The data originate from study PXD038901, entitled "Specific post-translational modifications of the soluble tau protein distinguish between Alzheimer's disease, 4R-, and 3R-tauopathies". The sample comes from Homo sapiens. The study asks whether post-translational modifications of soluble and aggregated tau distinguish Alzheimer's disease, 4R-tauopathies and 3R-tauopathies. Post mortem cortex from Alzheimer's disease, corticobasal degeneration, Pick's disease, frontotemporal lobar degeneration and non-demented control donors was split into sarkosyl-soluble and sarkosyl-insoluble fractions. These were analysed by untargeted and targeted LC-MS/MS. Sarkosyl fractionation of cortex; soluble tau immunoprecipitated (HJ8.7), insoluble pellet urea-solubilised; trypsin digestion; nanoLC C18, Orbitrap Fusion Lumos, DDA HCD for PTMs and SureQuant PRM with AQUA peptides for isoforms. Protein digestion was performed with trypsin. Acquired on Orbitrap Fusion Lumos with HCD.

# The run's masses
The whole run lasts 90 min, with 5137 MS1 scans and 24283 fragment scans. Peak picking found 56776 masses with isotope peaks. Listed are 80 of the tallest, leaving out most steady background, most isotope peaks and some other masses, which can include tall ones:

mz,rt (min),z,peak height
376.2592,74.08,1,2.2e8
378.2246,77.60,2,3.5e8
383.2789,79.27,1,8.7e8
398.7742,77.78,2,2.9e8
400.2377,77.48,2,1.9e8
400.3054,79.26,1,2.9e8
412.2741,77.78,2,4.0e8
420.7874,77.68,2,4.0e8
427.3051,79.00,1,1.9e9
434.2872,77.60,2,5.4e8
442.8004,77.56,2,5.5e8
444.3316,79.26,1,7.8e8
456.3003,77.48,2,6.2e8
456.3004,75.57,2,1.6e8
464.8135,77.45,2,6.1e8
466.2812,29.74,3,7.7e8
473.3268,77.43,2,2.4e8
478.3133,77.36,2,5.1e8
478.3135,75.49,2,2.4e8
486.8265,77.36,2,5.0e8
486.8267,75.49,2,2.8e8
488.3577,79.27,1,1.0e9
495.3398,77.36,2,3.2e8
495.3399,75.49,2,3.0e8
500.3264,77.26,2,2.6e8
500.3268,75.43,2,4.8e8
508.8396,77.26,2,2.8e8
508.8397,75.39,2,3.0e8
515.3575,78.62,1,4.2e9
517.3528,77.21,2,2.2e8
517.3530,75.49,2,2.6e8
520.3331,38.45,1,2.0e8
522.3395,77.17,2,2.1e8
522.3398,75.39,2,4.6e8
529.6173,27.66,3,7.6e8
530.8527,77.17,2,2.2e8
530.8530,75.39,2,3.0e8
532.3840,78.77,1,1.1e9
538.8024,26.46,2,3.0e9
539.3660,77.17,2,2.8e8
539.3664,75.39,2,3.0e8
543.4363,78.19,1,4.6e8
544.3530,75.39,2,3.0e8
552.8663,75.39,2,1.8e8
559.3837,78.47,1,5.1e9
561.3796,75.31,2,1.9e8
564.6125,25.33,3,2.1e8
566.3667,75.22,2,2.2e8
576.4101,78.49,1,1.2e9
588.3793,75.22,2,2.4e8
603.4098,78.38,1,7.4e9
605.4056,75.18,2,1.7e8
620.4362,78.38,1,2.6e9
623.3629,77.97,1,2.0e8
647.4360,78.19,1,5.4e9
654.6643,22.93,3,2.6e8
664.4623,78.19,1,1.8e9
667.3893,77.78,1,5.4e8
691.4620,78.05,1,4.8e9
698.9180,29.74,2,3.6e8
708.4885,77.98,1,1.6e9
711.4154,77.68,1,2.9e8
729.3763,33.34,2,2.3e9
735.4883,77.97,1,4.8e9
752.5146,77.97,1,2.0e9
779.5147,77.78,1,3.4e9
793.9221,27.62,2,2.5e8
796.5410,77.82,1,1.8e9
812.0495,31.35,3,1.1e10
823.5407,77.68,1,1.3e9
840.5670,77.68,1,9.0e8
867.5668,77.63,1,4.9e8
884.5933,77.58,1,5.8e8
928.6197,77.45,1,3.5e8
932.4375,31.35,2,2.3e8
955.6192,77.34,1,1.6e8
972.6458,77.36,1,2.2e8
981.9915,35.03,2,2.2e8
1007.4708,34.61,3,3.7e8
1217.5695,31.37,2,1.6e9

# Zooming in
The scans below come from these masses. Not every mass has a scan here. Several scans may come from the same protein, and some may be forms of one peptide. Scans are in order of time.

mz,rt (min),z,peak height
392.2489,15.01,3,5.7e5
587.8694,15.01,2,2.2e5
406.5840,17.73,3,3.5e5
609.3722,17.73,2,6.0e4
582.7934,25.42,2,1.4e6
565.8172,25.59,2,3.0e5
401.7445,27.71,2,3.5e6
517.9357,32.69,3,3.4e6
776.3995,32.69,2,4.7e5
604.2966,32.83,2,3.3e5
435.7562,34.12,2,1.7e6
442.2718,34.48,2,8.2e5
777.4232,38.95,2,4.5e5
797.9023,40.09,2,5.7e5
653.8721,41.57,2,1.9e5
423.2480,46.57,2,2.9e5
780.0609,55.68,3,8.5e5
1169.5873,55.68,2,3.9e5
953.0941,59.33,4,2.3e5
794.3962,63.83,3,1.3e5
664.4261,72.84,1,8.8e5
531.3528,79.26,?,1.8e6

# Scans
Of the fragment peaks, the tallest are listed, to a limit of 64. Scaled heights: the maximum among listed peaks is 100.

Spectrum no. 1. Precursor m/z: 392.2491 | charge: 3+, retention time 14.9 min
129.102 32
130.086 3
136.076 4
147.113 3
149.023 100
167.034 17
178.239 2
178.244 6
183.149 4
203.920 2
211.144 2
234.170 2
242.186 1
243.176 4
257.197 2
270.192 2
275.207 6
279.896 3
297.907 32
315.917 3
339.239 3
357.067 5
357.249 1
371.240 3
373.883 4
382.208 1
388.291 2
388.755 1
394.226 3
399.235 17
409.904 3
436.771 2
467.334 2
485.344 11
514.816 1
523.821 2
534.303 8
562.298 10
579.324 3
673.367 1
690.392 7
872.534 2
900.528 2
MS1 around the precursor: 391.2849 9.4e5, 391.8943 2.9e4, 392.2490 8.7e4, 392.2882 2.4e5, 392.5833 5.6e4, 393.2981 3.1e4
Best hit: RLEYKPIKK (0.99)
Ion assignments: [(129.102, "y1-H2O"), (399.235, "b3"), (485.344, "y4"), (562.298, "b4"), (534.303, "a4"), (690.392, "b5"), (275.207, "y2"), (136.076, "Imm-Y"), (243.176, "y4++"), (147.113, "y1"), (371.240, "a3"), (130.086, "y1-NH3"), (394.226, "b6++"), (339.239, "internal KPI"), (467.334, "y4-H2O"), (257.197, "y2-H2O"), (270.192, "b2"), (900.528, "b7"), (872.534, "a7"), (388.291, "y3"), (673.367, "b5-NH3"), (514.816, "b8++"), (388.755, "y6++"), (382.208, "b3-NH3")]

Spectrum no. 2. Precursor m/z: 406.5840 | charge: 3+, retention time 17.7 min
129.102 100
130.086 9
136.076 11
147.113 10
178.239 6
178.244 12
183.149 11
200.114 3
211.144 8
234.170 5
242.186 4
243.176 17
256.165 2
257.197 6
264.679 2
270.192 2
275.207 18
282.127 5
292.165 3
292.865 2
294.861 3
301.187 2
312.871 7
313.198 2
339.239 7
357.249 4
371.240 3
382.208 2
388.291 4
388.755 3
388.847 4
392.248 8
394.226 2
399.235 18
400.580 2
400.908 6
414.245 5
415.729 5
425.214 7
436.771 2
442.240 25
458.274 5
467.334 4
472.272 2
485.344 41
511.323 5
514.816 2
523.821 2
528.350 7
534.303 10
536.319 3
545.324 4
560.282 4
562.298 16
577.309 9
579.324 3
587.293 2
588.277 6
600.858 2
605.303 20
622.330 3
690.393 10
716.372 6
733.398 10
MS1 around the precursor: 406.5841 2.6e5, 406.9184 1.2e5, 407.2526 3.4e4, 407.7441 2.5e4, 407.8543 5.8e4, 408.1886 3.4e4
Against scan 1, the neutral mass is about 43.00 Da heavier. The peaks in common include that scan's y1, y2, y3, y4, y4++ and y6++. Shifted by that mass, divided by the ion's charge: that scan's b2 to 313.198, b3 to 442.240, b4 to 605.303, b5 to 733.398, b6++ to 415.729.
Best hit: (carb)-RLEYKPIKK (0.85); else another sequence or form (0.15)
Ion assignments: [(129.102, "y1-H2O"), (485.344, "y4"), (442.240, "b3"), (605.303, "b4"), (275.207, "y2"), (243.176, "y4++"), (183.149, "internal PI-CO"), (136.076, "Imm-Y"), (733.398, "b5"), (147.113, "y1"), (130.086, "y1-NH3"), (577.309, "a4"), (211.144, "internal PI"), (339.239, "internal KPI"), (425.214, "b3-NH3"), (716.372, "b5-NH3"), (400.908, "p-NH3+++"), (257.197, "y2-H2O"), (588.277, "b4-NH3"), (414.245, "a3"), (415.729, "b6++"), (467.334, "y4-H2O"), (242.186, "internal IK"), (388.291, "y3"), (292.165, "internal YK"), (200.114, "b1"), (536.319, "b8++"), (388.755, "y6++"), (400.580, "p-H2O+++"), (587.293, "b4-H2O"), (313.198, "b2"), (472.272, "b7++")]

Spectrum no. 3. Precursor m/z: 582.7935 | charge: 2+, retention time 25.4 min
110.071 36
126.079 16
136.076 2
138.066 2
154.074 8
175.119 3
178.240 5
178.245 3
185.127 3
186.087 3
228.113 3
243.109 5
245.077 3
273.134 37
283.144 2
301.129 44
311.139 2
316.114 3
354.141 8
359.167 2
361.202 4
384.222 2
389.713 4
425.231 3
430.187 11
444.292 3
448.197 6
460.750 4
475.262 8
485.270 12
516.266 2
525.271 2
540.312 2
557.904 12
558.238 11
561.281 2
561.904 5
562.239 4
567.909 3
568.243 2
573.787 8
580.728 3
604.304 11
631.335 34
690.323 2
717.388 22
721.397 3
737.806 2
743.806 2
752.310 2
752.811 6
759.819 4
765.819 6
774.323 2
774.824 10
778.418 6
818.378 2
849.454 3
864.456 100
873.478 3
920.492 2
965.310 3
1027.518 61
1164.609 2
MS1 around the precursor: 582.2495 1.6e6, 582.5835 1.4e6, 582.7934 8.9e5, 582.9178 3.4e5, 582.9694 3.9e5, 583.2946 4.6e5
Best hit: HYFIEVNSR (0.99)
Ion assignments: [(864.456, "y7"), (1027.518, "y8"), (301.129, "b2"), (273.134, "a2"), (110.071, "Imm-H"), (717.388, "y6"), (430.187, "b3-H2O"), (604.304, "y5"), (573.787, "p-H2O++"), (475.262, "y4"), (448.197, "b3"), (175.119, "y1"), (690.323, "b5"), (283.144, "internal YF-CO"), (136.076, "Imm-Y"), (561.281, "b4"), (359.167, "y3-NH3"), (311.139, "internal YF")]

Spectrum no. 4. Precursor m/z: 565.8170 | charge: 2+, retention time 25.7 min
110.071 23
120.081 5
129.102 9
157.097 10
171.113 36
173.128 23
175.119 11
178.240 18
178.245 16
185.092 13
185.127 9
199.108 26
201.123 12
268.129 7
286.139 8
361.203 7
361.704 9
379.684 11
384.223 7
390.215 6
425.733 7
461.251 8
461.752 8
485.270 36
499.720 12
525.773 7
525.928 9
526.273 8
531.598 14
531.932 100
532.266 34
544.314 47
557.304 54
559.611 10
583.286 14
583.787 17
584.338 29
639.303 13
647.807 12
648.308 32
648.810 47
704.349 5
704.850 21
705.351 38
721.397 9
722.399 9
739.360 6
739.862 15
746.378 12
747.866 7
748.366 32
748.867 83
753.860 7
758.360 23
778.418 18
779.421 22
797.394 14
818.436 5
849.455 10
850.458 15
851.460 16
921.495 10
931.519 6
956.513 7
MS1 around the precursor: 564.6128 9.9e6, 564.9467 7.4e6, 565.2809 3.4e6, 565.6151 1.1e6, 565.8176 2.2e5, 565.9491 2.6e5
Best hit: unassigned

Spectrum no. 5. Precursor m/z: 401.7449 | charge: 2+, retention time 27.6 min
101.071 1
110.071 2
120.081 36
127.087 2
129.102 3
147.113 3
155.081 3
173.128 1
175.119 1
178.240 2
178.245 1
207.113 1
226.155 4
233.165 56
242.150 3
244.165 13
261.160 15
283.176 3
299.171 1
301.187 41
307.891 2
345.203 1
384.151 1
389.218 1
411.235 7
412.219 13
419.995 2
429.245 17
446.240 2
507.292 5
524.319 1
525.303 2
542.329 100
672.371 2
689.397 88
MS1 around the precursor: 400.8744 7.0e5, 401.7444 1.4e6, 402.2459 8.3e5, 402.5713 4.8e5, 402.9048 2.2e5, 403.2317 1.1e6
Best hit: LFLQGPK (0.99)
Ion assignments: [(542.329, "y5"), (689.397, "y6"), (233.165, "a2"), (301.187, "y3"), (120.081, "Imm-F"), (429.245, "y4"), (261.160, "b2"), (244.165, "y2"), (412.219, "y4-NH3"), (411.235, "y4-H2O"), (226.155, "y2-H2O"), (283.176, "y3-H2O"), (129.102, "y1-H2O"), (147.113, "y1"), (242.150, "internal LQ"), (155.081, "internal GP"), (672.371, "y6-NH3"), (525.303, "y5-NH3"), (127.087, "internal GP-CO"), (446.240, "internal FLQG"), (345.203, "y6++"), (299.171, "internal LQG"), (389.218, "internal FLQ"), (101.071, "Imm-Q")]

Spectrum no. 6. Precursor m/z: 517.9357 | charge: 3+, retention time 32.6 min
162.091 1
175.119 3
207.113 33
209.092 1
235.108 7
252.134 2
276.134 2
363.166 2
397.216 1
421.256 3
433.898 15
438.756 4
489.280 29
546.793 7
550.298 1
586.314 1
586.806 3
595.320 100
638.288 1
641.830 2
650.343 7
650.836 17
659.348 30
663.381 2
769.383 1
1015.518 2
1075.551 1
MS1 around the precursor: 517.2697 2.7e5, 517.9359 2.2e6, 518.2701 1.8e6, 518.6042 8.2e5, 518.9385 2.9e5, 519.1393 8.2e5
Best hit: SFQPDTGRIEVFR (0.99)
Ion assignments: [(595.320, "y10++"), (207.113, "a2"), (659.348, "y11++"), (489.280, "y8++"), (650.836, "y11-NH3++"), (235.108, "b2"), (546.793, "y9++"), (650.343, "y11-H2O++"), (438.756, "y7++"), (586.806, "y10-NH3++"), (175.119, "y1"), (421.256, "y3"), (363.166, "b3"), (663.381, "y5"), (276.134, "internal FQ"), (397.216, "y10+++"), (586.314, "y10-H2O++"), (1075.551, "y9-NH3"), (550.298, "y4")]

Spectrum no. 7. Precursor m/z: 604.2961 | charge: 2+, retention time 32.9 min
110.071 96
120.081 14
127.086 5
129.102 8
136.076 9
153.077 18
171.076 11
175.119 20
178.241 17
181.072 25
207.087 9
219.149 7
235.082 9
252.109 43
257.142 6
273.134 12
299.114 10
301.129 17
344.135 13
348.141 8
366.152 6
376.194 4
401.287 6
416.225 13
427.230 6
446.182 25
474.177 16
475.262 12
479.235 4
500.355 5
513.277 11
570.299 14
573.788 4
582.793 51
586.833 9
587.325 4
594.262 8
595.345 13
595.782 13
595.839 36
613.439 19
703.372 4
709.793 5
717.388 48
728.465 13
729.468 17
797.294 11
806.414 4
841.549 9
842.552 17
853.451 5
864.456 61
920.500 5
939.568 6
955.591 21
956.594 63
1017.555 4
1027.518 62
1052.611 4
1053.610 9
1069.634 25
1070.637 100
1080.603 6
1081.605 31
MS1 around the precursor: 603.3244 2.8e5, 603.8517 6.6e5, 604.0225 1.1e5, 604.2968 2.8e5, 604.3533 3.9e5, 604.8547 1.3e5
Against scan 3, the neutral mass is about 43.01 Da heavier. The peaks in common include scan 3's y1, y4, y6, y7 and y8. Moved by the same mass: that scan's b2 to 344.135.
Best hit: (carb)-HYFIEVNSR (0.85); else another sequence or form (0.15)
Ion assignments: [(110.071, "Imm-H"), (1027.518, "y8"), (864.456, "y7"), (717.388, "y6"), (181.072, "b1"), (175.119, "y1"), (153.077, "a1"), (120.081, "Imm-F"), (344.135, "b2"), (595.782, "p-NH3++"), (475.262, "y4"), (136.076, "Imm-Y"), (376.194, "y3")]

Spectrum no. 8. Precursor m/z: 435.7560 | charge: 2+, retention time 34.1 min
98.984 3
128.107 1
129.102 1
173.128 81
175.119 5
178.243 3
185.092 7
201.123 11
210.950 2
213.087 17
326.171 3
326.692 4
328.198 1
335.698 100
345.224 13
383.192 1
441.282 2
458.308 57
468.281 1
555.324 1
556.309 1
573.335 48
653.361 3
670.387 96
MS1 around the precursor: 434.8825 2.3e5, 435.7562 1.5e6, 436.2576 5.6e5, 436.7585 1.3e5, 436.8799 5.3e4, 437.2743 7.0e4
Best hit: SLPDLGLR (0.99)
Ion assignments: [(335.698, "y6++"), (670.387, "y6"), (173.128, "a2"), (458.308, "y4"), (573.335, "y5"), (213.087, "internal PD"), (345.224, "y3"), (201.123, "b2"), (185.092, "internal PD-CO"), (175.119, "y1"), (326.692, "y6-H2O++"), (653.361, "y6-NH3"), (326.171, "internal LPD"), (441.282, "y4-NH3"), (383.192, "internal PDLG"), (328.198, "y3-NH3"), (555.324, "y5-H2O"), (556.309, "y5-NH3")]

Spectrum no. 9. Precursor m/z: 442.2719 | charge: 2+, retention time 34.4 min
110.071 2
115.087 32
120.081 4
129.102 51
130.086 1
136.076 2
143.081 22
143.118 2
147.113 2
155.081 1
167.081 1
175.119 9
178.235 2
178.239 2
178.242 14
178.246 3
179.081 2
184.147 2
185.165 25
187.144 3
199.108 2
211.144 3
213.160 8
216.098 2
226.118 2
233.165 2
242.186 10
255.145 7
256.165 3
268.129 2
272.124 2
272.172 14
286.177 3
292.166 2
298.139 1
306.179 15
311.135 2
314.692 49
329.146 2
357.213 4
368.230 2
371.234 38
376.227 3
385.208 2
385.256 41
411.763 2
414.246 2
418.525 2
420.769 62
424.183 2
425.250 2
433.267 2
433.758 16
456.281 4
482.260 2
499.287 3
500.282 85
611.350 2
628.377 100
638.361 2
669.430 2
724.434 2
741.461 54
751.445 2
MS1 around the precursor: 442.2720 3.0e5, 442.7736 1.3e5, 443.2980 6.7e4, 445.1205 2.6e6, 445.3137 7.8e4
Best hit: (carb)-VLKDLPR (0.90)
Ion assignments: [(628.377, "y5"), (500.282, "y4"), (741.461, "y6"), (314.692, "y5++"), (385.256, "y3"), (371.234, "y6++"), (115.087, "a1"), (143.081, "b1"), (433.758, "p-NH3++"), (306.179, "y5-NH3++"), (272.172, "y2"), (242.186, "internal LK"), (175.119, "y1"), (255.145, "y2-NH3"), (357.213, "internal LKD"), (211.144, "internal LP"), (499.287, "b4"), (256.165, "b2"), (482.260, "b4-NH3"), (724.434, "y6-NH3"), (611.350, "y5-NH3"), (368.230, "y3-NH3"), (433.267, "p-H2O++")]

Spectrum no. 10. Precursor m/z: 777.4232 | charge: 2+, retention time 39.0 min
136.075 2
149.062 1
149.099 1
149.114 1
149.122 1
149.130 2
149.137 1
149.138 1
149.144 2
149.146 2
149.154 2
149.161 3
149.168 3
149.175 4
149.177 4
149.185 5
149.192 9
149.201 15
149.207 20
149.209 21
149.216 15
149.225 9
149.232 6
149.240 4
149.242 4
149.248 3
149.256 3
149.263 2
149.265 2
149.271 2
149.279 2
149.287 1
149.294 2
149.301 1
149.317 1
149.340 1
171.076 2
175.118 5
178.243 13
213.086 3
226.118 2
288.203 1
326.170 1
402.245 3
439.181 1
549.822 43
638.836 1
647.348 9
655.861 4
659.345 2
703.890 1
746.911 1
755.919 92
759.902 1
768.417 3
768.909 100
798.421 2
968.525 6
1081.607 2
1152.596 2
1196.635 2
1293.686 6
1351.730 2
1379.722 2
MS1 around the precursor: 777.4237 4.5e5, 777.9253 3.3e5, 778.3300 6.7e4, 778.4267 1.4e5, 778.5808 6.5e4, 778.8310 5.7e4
Best hit: (carb)-SLPDLGLRQENIR (0.85); else another sequence or form (0.15)
Ion assignments: [(768.909, "p-NH3++"), (549.822, "y9++"), (647.348, "y11-NH3++"), (968.525, "y8-NH3"), (1293.686, "y11-NH3"), (175.118, "y1"), (655.861, "y11++"), (768.417, "p-H2O++"), (402.245, "y3"), (213.086, "internal PD"), (1379.722, "b12"), (226.118, "b2-H2O"), (1152.596, "b10"), (798.421, "y6-NH3"), (659.345, "y5"), (1351.730, "a12"), (1196.635, "y10-NH3"), (1081.607, "y9-NH3"), (326.170, "internal LPD"), (703.890, "y12-NH3++"), (288.203, "y2")]

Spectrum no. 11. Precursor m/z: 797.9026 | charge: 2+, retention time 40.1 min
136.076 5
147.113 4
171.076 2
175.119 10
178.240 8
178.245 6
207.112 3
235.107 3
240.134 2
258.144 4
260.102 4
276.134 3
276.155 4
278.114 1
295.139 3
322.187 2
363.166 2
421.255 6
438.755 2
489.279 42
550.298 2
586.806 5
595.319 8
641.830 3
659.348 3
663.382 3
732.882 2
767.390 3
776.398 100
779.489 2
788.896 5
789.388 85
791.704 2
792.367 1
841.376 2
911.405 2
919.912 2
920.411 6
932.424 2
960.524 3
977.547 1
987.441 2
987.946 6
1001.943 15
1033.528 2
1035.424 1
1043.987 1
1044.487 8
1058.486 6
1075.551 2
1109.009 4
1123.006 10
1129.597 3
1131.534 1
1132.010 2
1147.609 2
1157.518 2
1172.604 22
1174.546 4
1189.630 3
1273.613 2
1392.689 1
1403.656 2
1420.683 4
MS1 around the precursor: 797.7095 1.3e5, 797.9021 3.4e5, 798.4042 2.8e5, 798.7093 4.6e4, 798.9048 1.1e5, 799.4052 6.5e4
Compared with scan 6, this peptide measures about 43.01 Da heavier. Recurring here: scan 6's y1, y3, y4, y5, y7++, y8++, y10++ and y11++. Shifted by that mass: that scan's b2 to 278.114.
Best hit: (carb)-SFQPDTGRIEVFR (0.85); else another sequence or form (0.15)
Ion assignments: [(789.388, "p-NH3++"), (489.279, "y8++"), (1172.604, "y10-NH3"), (175.119, "y1"), (595.319, "y10++"), (421.255, "y3"), (586.806, "y10-NH3++"), (788.896, "p-H2O++"), (1174.546, "b10"), (1420.683, "b12"), (260.102, "b2-H2O"), (1189.630, "y10"), (276.134, "internal FQ"), (663.382, "y5"), (659.348, "y11++"), (960.524, "y8-NH3"), (1403.656, "b12-NH3"), (1075.551, "y9-NH3"), (932.424, "b8"), (1273.613, "b11"), (438.755, "y7++"), (1157.518, "b10-NH3"), (322.187, "y2"), (732.882, "y12++"), (550.298, "y4"), (1392.689, "a12"), (278.114, "b2"), (977.547, "y8")]

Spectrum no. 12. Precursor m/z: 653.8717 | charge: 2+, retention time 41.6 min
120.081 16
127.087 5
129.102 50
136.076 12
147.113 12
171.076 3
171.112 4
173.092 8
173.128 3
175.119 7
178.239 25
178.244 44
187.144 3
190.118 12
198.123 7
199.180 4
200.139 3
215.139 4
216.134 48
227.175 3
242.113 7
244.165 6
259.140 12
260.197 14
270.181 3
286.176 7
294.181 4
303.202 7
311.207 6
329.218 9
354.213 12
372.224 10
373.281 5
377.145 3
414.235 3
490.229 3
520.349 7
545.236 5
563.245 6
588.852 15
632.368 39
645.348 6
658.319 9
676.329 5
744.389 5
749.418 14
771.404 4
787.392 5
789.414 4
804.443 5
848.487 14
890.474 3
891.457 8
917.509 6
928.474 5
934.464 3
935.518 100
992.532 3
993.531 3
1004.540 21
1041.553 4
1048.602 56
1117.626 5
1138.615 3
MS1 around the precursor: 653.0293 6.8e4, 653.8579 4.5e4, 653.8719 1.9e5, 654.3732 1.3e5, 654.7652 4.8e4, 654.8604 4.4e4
Best hit: (carb)-SKISVNDFIIK (0.80); else another sequence or form (0.20)
Ion assignments: [(935.518, "y8"), (1048.602, "y9"), (129.102, "y1-H2O"), (120.081, "Imm-F"), (588.852, "y10++"), (260.197, "y2"), (749.418, "y6"), (848.487, "y7"), (147.113, "y1"), (259.140, "b2"), (354.213, "b3-H2O"), (372.224, "b3"), (329.218, "internal KIS"), (520.349, "y4"), (242.113, "b2-NH3"), (311.207, "internal KIS-H2O"), (917.509, "y8-H2O"), (787.392, "b7"), (373.281, "y3"), (199.180, "internal II-CO"), (490.229, "internal NDFI"), (227.175, "internal II"), (377.145, "internal NDF"), (934.464, "b8"), (414.235, "internal ISVN")]

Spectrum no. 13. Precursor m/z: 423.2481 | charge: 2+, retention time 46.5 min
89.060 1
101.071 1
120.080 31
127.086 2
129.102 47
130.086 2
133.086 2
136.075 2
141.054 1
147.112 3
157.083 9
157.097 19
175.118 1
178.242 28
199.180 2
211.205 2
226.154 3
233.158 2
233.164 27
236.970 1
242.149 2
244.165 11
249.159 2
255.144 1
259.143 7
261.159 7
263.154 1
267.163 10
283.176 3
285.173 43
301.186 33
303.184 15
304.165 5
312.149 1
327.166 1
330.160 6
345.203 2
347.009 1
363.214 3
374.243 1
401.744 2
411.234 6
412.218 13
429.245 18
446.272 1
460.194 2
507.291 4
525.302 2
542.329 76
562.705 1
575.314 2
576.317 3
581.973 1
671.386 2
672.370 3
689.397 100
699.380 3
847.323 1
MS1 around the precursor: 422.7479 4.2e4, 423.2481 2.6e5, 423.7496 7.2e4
Relative to scan 5, this peptide measures about 43.01 Da heavier. Recurring here: that scan's y1, y2, y3, y4, y5, y6 and y6++. Shifted by that mass: that scan's b2 to 304.165.
Best hit: (carb)-LFLQGPK (0.85); else another sequence or form (0.15)
Ion assignments: [(689.397, "y6"), (542.329, "y5"), (129.102, "a1"), (301.186, "y3"), (120.080, "Imm-F"), (233.164, "internal FL-CO"), (157.097, "b1"), (429.245, "y4"), (412.218, "y4-NH3"), (244.165, "y2"), (261.159, "internal FL"), (411.234, "y4-H2O"), (304.165, "b2"), (147.112, "y1"), (699.380, "b6"), (226.154, "y2-H2O"), (672.370, "y6-NH3"), (283.176, "y3-H2O"), (242.149, "internal LQ"), (345.203, "y6++"), (525.302, "y5-NH3"), (671.386, "a6"), (130.086, "y1-NH3"), (101.071, "Imm-Q"), (263.154, "y5-NH3++")]

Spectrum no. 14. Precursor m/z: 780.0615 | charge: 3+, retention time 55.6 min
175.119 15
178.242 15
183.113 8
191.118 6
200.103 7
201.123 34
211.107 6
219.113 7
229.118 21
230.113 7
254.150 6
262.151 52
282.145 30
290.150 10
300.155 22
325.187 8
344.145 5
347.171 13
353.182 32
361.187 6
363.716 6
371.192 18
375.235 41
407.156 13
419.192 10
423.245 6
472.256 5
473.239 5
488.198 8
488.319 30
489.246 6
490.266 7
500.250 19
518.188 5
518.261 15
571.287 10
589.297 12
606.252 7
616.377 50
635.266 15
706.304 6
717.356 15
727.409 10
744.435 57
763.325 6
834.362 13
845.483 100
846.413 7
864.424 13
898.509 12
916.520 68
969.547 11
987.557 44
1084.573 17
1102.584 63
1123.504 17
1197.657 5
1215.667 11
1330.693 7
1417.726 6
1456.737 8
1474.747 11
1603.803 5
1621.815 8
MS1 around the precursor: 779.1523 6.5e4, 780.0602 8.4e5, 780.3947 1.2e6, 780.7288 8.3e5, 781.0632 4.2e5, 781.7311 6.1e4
Best hit: EVAAFAQFGSDLDAATQQLLSR (0.99)
Ion assignments: [(845.483, "y7"), (916.520, "y8"), (1102.584, "y10"), (744.435, "y6"), (262.151, "y2"), (616.377, "y5"), (987.557, "y9"), (375.235, "y3"), (201.123, "a2"), (353.182, "b4-H2O"), (488.319, "y4"), (282.145, "b3-H2O"), (300.155, "b3"), (229.118, "b2"), (500.250, "b5-H2O"), (371.192, "b4"), (1084.573, "y10-H2O"), (1123.504, "b11"), (518.261, "b5"), (175.119, "y1"), (717.356, "b7"), (864.424, "b8"), (347.171, "internal FAQ"), (407.156, "internal FGSD"), (589.297, "b6"), (898.509, "y8-H2O"), (969.547, "y9-H2O"), (1474.747, "y14"), (1215.667, "y11"), (290.150, "internal AAF"), (727.409, "y6-NH3"), (571.287, "b6-H2O"), (1456.737, "y14-H2O"), (1621.815, "y15"), (490.266, "a5"), (200.103, "internal AQ"), (230.113, "internal TQ"), (1330.693, "y12"), (846.413, "b8-H2O"), (219.113, "internal AF"), (423.245, "y7++"), (361.187, "internal AAFA"), (191.118, "internal AF-CO"), (211.107, "b2-H2O"), (363.716, "y6-H2O++"), (1417.726, "y13"), (344.145, "internal DLD"), (1603.803, "y15-H2O"), (1197.657, "y11-H2O")]

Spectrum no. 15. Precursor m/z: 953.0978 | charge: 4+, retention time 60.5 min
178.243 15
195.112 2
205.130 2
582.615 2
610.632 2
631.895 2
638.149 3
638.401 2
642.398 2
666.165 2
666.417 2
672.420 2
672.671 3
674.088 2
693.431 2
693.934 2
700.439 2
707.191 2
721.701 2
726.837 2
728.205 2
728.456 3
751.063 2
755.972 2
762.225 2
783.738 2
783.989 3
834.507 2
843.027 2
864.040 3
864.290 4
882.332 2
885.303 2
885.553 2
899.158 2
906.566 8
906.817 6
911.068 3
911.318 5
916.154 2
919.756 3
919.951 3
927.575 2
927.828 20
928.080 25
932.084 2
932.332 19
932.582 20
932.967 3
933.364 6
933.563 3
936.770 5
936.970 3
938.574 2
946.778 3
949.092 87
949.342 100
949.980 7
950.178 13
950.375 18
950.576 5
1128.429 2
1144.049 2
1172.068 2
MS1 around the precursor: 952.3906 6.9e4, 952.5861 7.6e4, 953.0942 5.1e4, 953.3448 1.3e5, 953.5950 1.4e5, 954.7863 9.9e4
Best hit: no confident match

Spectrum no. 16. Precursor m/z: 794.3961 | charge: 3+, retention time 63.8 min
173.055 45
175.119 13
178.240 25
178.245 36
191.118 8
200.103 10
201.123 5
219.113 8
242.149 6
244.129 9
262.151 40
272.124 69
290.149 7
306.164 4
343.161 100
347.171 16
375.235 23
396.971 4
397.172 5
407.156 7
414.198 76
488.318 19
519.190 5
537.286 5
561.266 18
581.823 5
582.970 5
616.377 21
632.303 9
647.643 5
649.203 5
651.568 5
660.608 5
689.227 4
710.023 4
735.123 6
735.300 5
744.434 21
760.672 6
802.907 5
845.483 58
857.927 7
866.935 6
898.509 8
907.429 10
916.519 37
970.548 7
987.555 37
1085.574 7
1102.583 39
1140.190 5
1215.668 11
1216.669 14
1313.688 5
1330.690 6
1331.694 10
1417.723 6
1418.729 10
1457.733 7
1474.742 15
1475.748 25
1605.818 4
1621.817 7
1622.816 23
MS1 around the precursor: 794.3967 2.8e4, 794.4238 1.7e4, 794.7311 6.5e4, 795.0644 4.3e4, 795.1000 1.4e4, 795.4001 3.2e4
Compared with scan 14, the neutral mass is about 43.00 Da heavier. The peaks in common include scan 14's y8, y9, y10, y11, y12, y13, y14 and y15. Shifted by that mass: that scan's b2 to 272.124, b3 to 343.161, b4 to 414.198, b5 to 561.266, b6 to 632.303.
Best hit: (carb)-EVAAFAQFGSDLDAATQQLLSR (0.90)
Ion assignments: [(343.161, "b3"), (414.198, "b4"), (272.124, "b2"), (845.483, "y7"), (173.055, "b1"), (262.151, "y2"), (1102.583, "y10"), (987.555, "y9"), (916.519, "y8"), (1475.748, "y14 isotope"), (375.235, "y3"), (616.377, "y5"), (744.434, "y6"), (488.318, "y4"), (561.266, "b5"), (347.171, "internal FAQ"), (1474.742, "y14"), (1216.669, "y11 isotope"), (175.119, "y1"), (1215.668, "y11"), (907.429, "b8"), (1418.729, "y13 isotope"), (200.103, "internal AQ"), (632.303, "b6"), (244.129, "a2"), (898.509, "y8-H2O"), (219.113, "internal AF"), (191.118, "internal AF-CO"), (290.149, "internal AAF"), (1621.817, "y15"), (407.156, "internal FGSD"), (1457.733, "y14-NH3"), (1417.723, "y13"), (242.149, "internal QL"), (1330.690, "y12"), (866.935, "y16-NH3++"), (201.123, "internal LS")]

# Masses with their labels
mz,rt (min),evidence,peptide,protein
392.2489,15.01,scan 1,RLEYKPIKK,PC
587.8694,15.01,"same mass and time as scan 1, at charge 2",RLEYKPIKK,PC
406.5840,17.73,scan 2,(carb)-RLEYKPIKK,PC
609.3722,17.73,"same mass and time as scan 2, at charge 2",(carb)-RLEYKPIKK,PC
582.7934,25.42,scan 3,HYFIEVNSR,PC
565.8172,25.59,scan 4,unknown,-
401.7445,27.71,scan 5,LFLQGPK,PC
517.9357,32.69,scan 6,SFQPDTGRIEVFR,PC
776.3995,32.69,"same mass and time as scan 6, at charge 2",SFQPDTGRIEVFR,PC
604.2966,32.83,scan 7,(carb)-HYFIEVNSR,PC
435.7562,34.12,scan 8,SLPDLGLR,PC
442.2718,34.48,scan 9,(carb)-VLKDLPR,PC
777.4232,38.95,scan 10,(carb)-SLPDLGLRQENIR,PC
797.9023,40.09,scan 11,(carb)-SFQPDTGRIEVFR,PC
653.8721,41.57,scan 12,(carb)-SKISVNDFIIK (uncertain),"DLAT, if the peptide is right"
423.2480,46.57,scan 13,(carb)-LFLQGPK,PC
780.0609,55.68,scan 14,EVAAFAQFGSDLDAATQQLLSR,ATP5F1A
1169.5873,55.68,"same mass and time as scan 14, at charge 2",EVAAFAQFGSDLDAATQQLLSR,ATP5F1A
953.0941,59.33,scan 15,unknown,-
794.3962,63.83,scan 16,(carb)-EVAAFAQFGSDLDAATQQLLSR,ATP5F1A
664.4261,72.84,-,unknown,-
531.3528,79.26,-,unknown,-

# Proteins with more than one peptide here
- Scans 1, 2, 3, 5, 6, 7, 8, 9, 10, 11 and 13: 7 peptides of Pyruvate carboxylase, mitochondrial (PC, P11498). These scans cover residues 31-39, 320-328, 356-368, 386-398, 967-973 and 1037-1043 of its 1178 residues.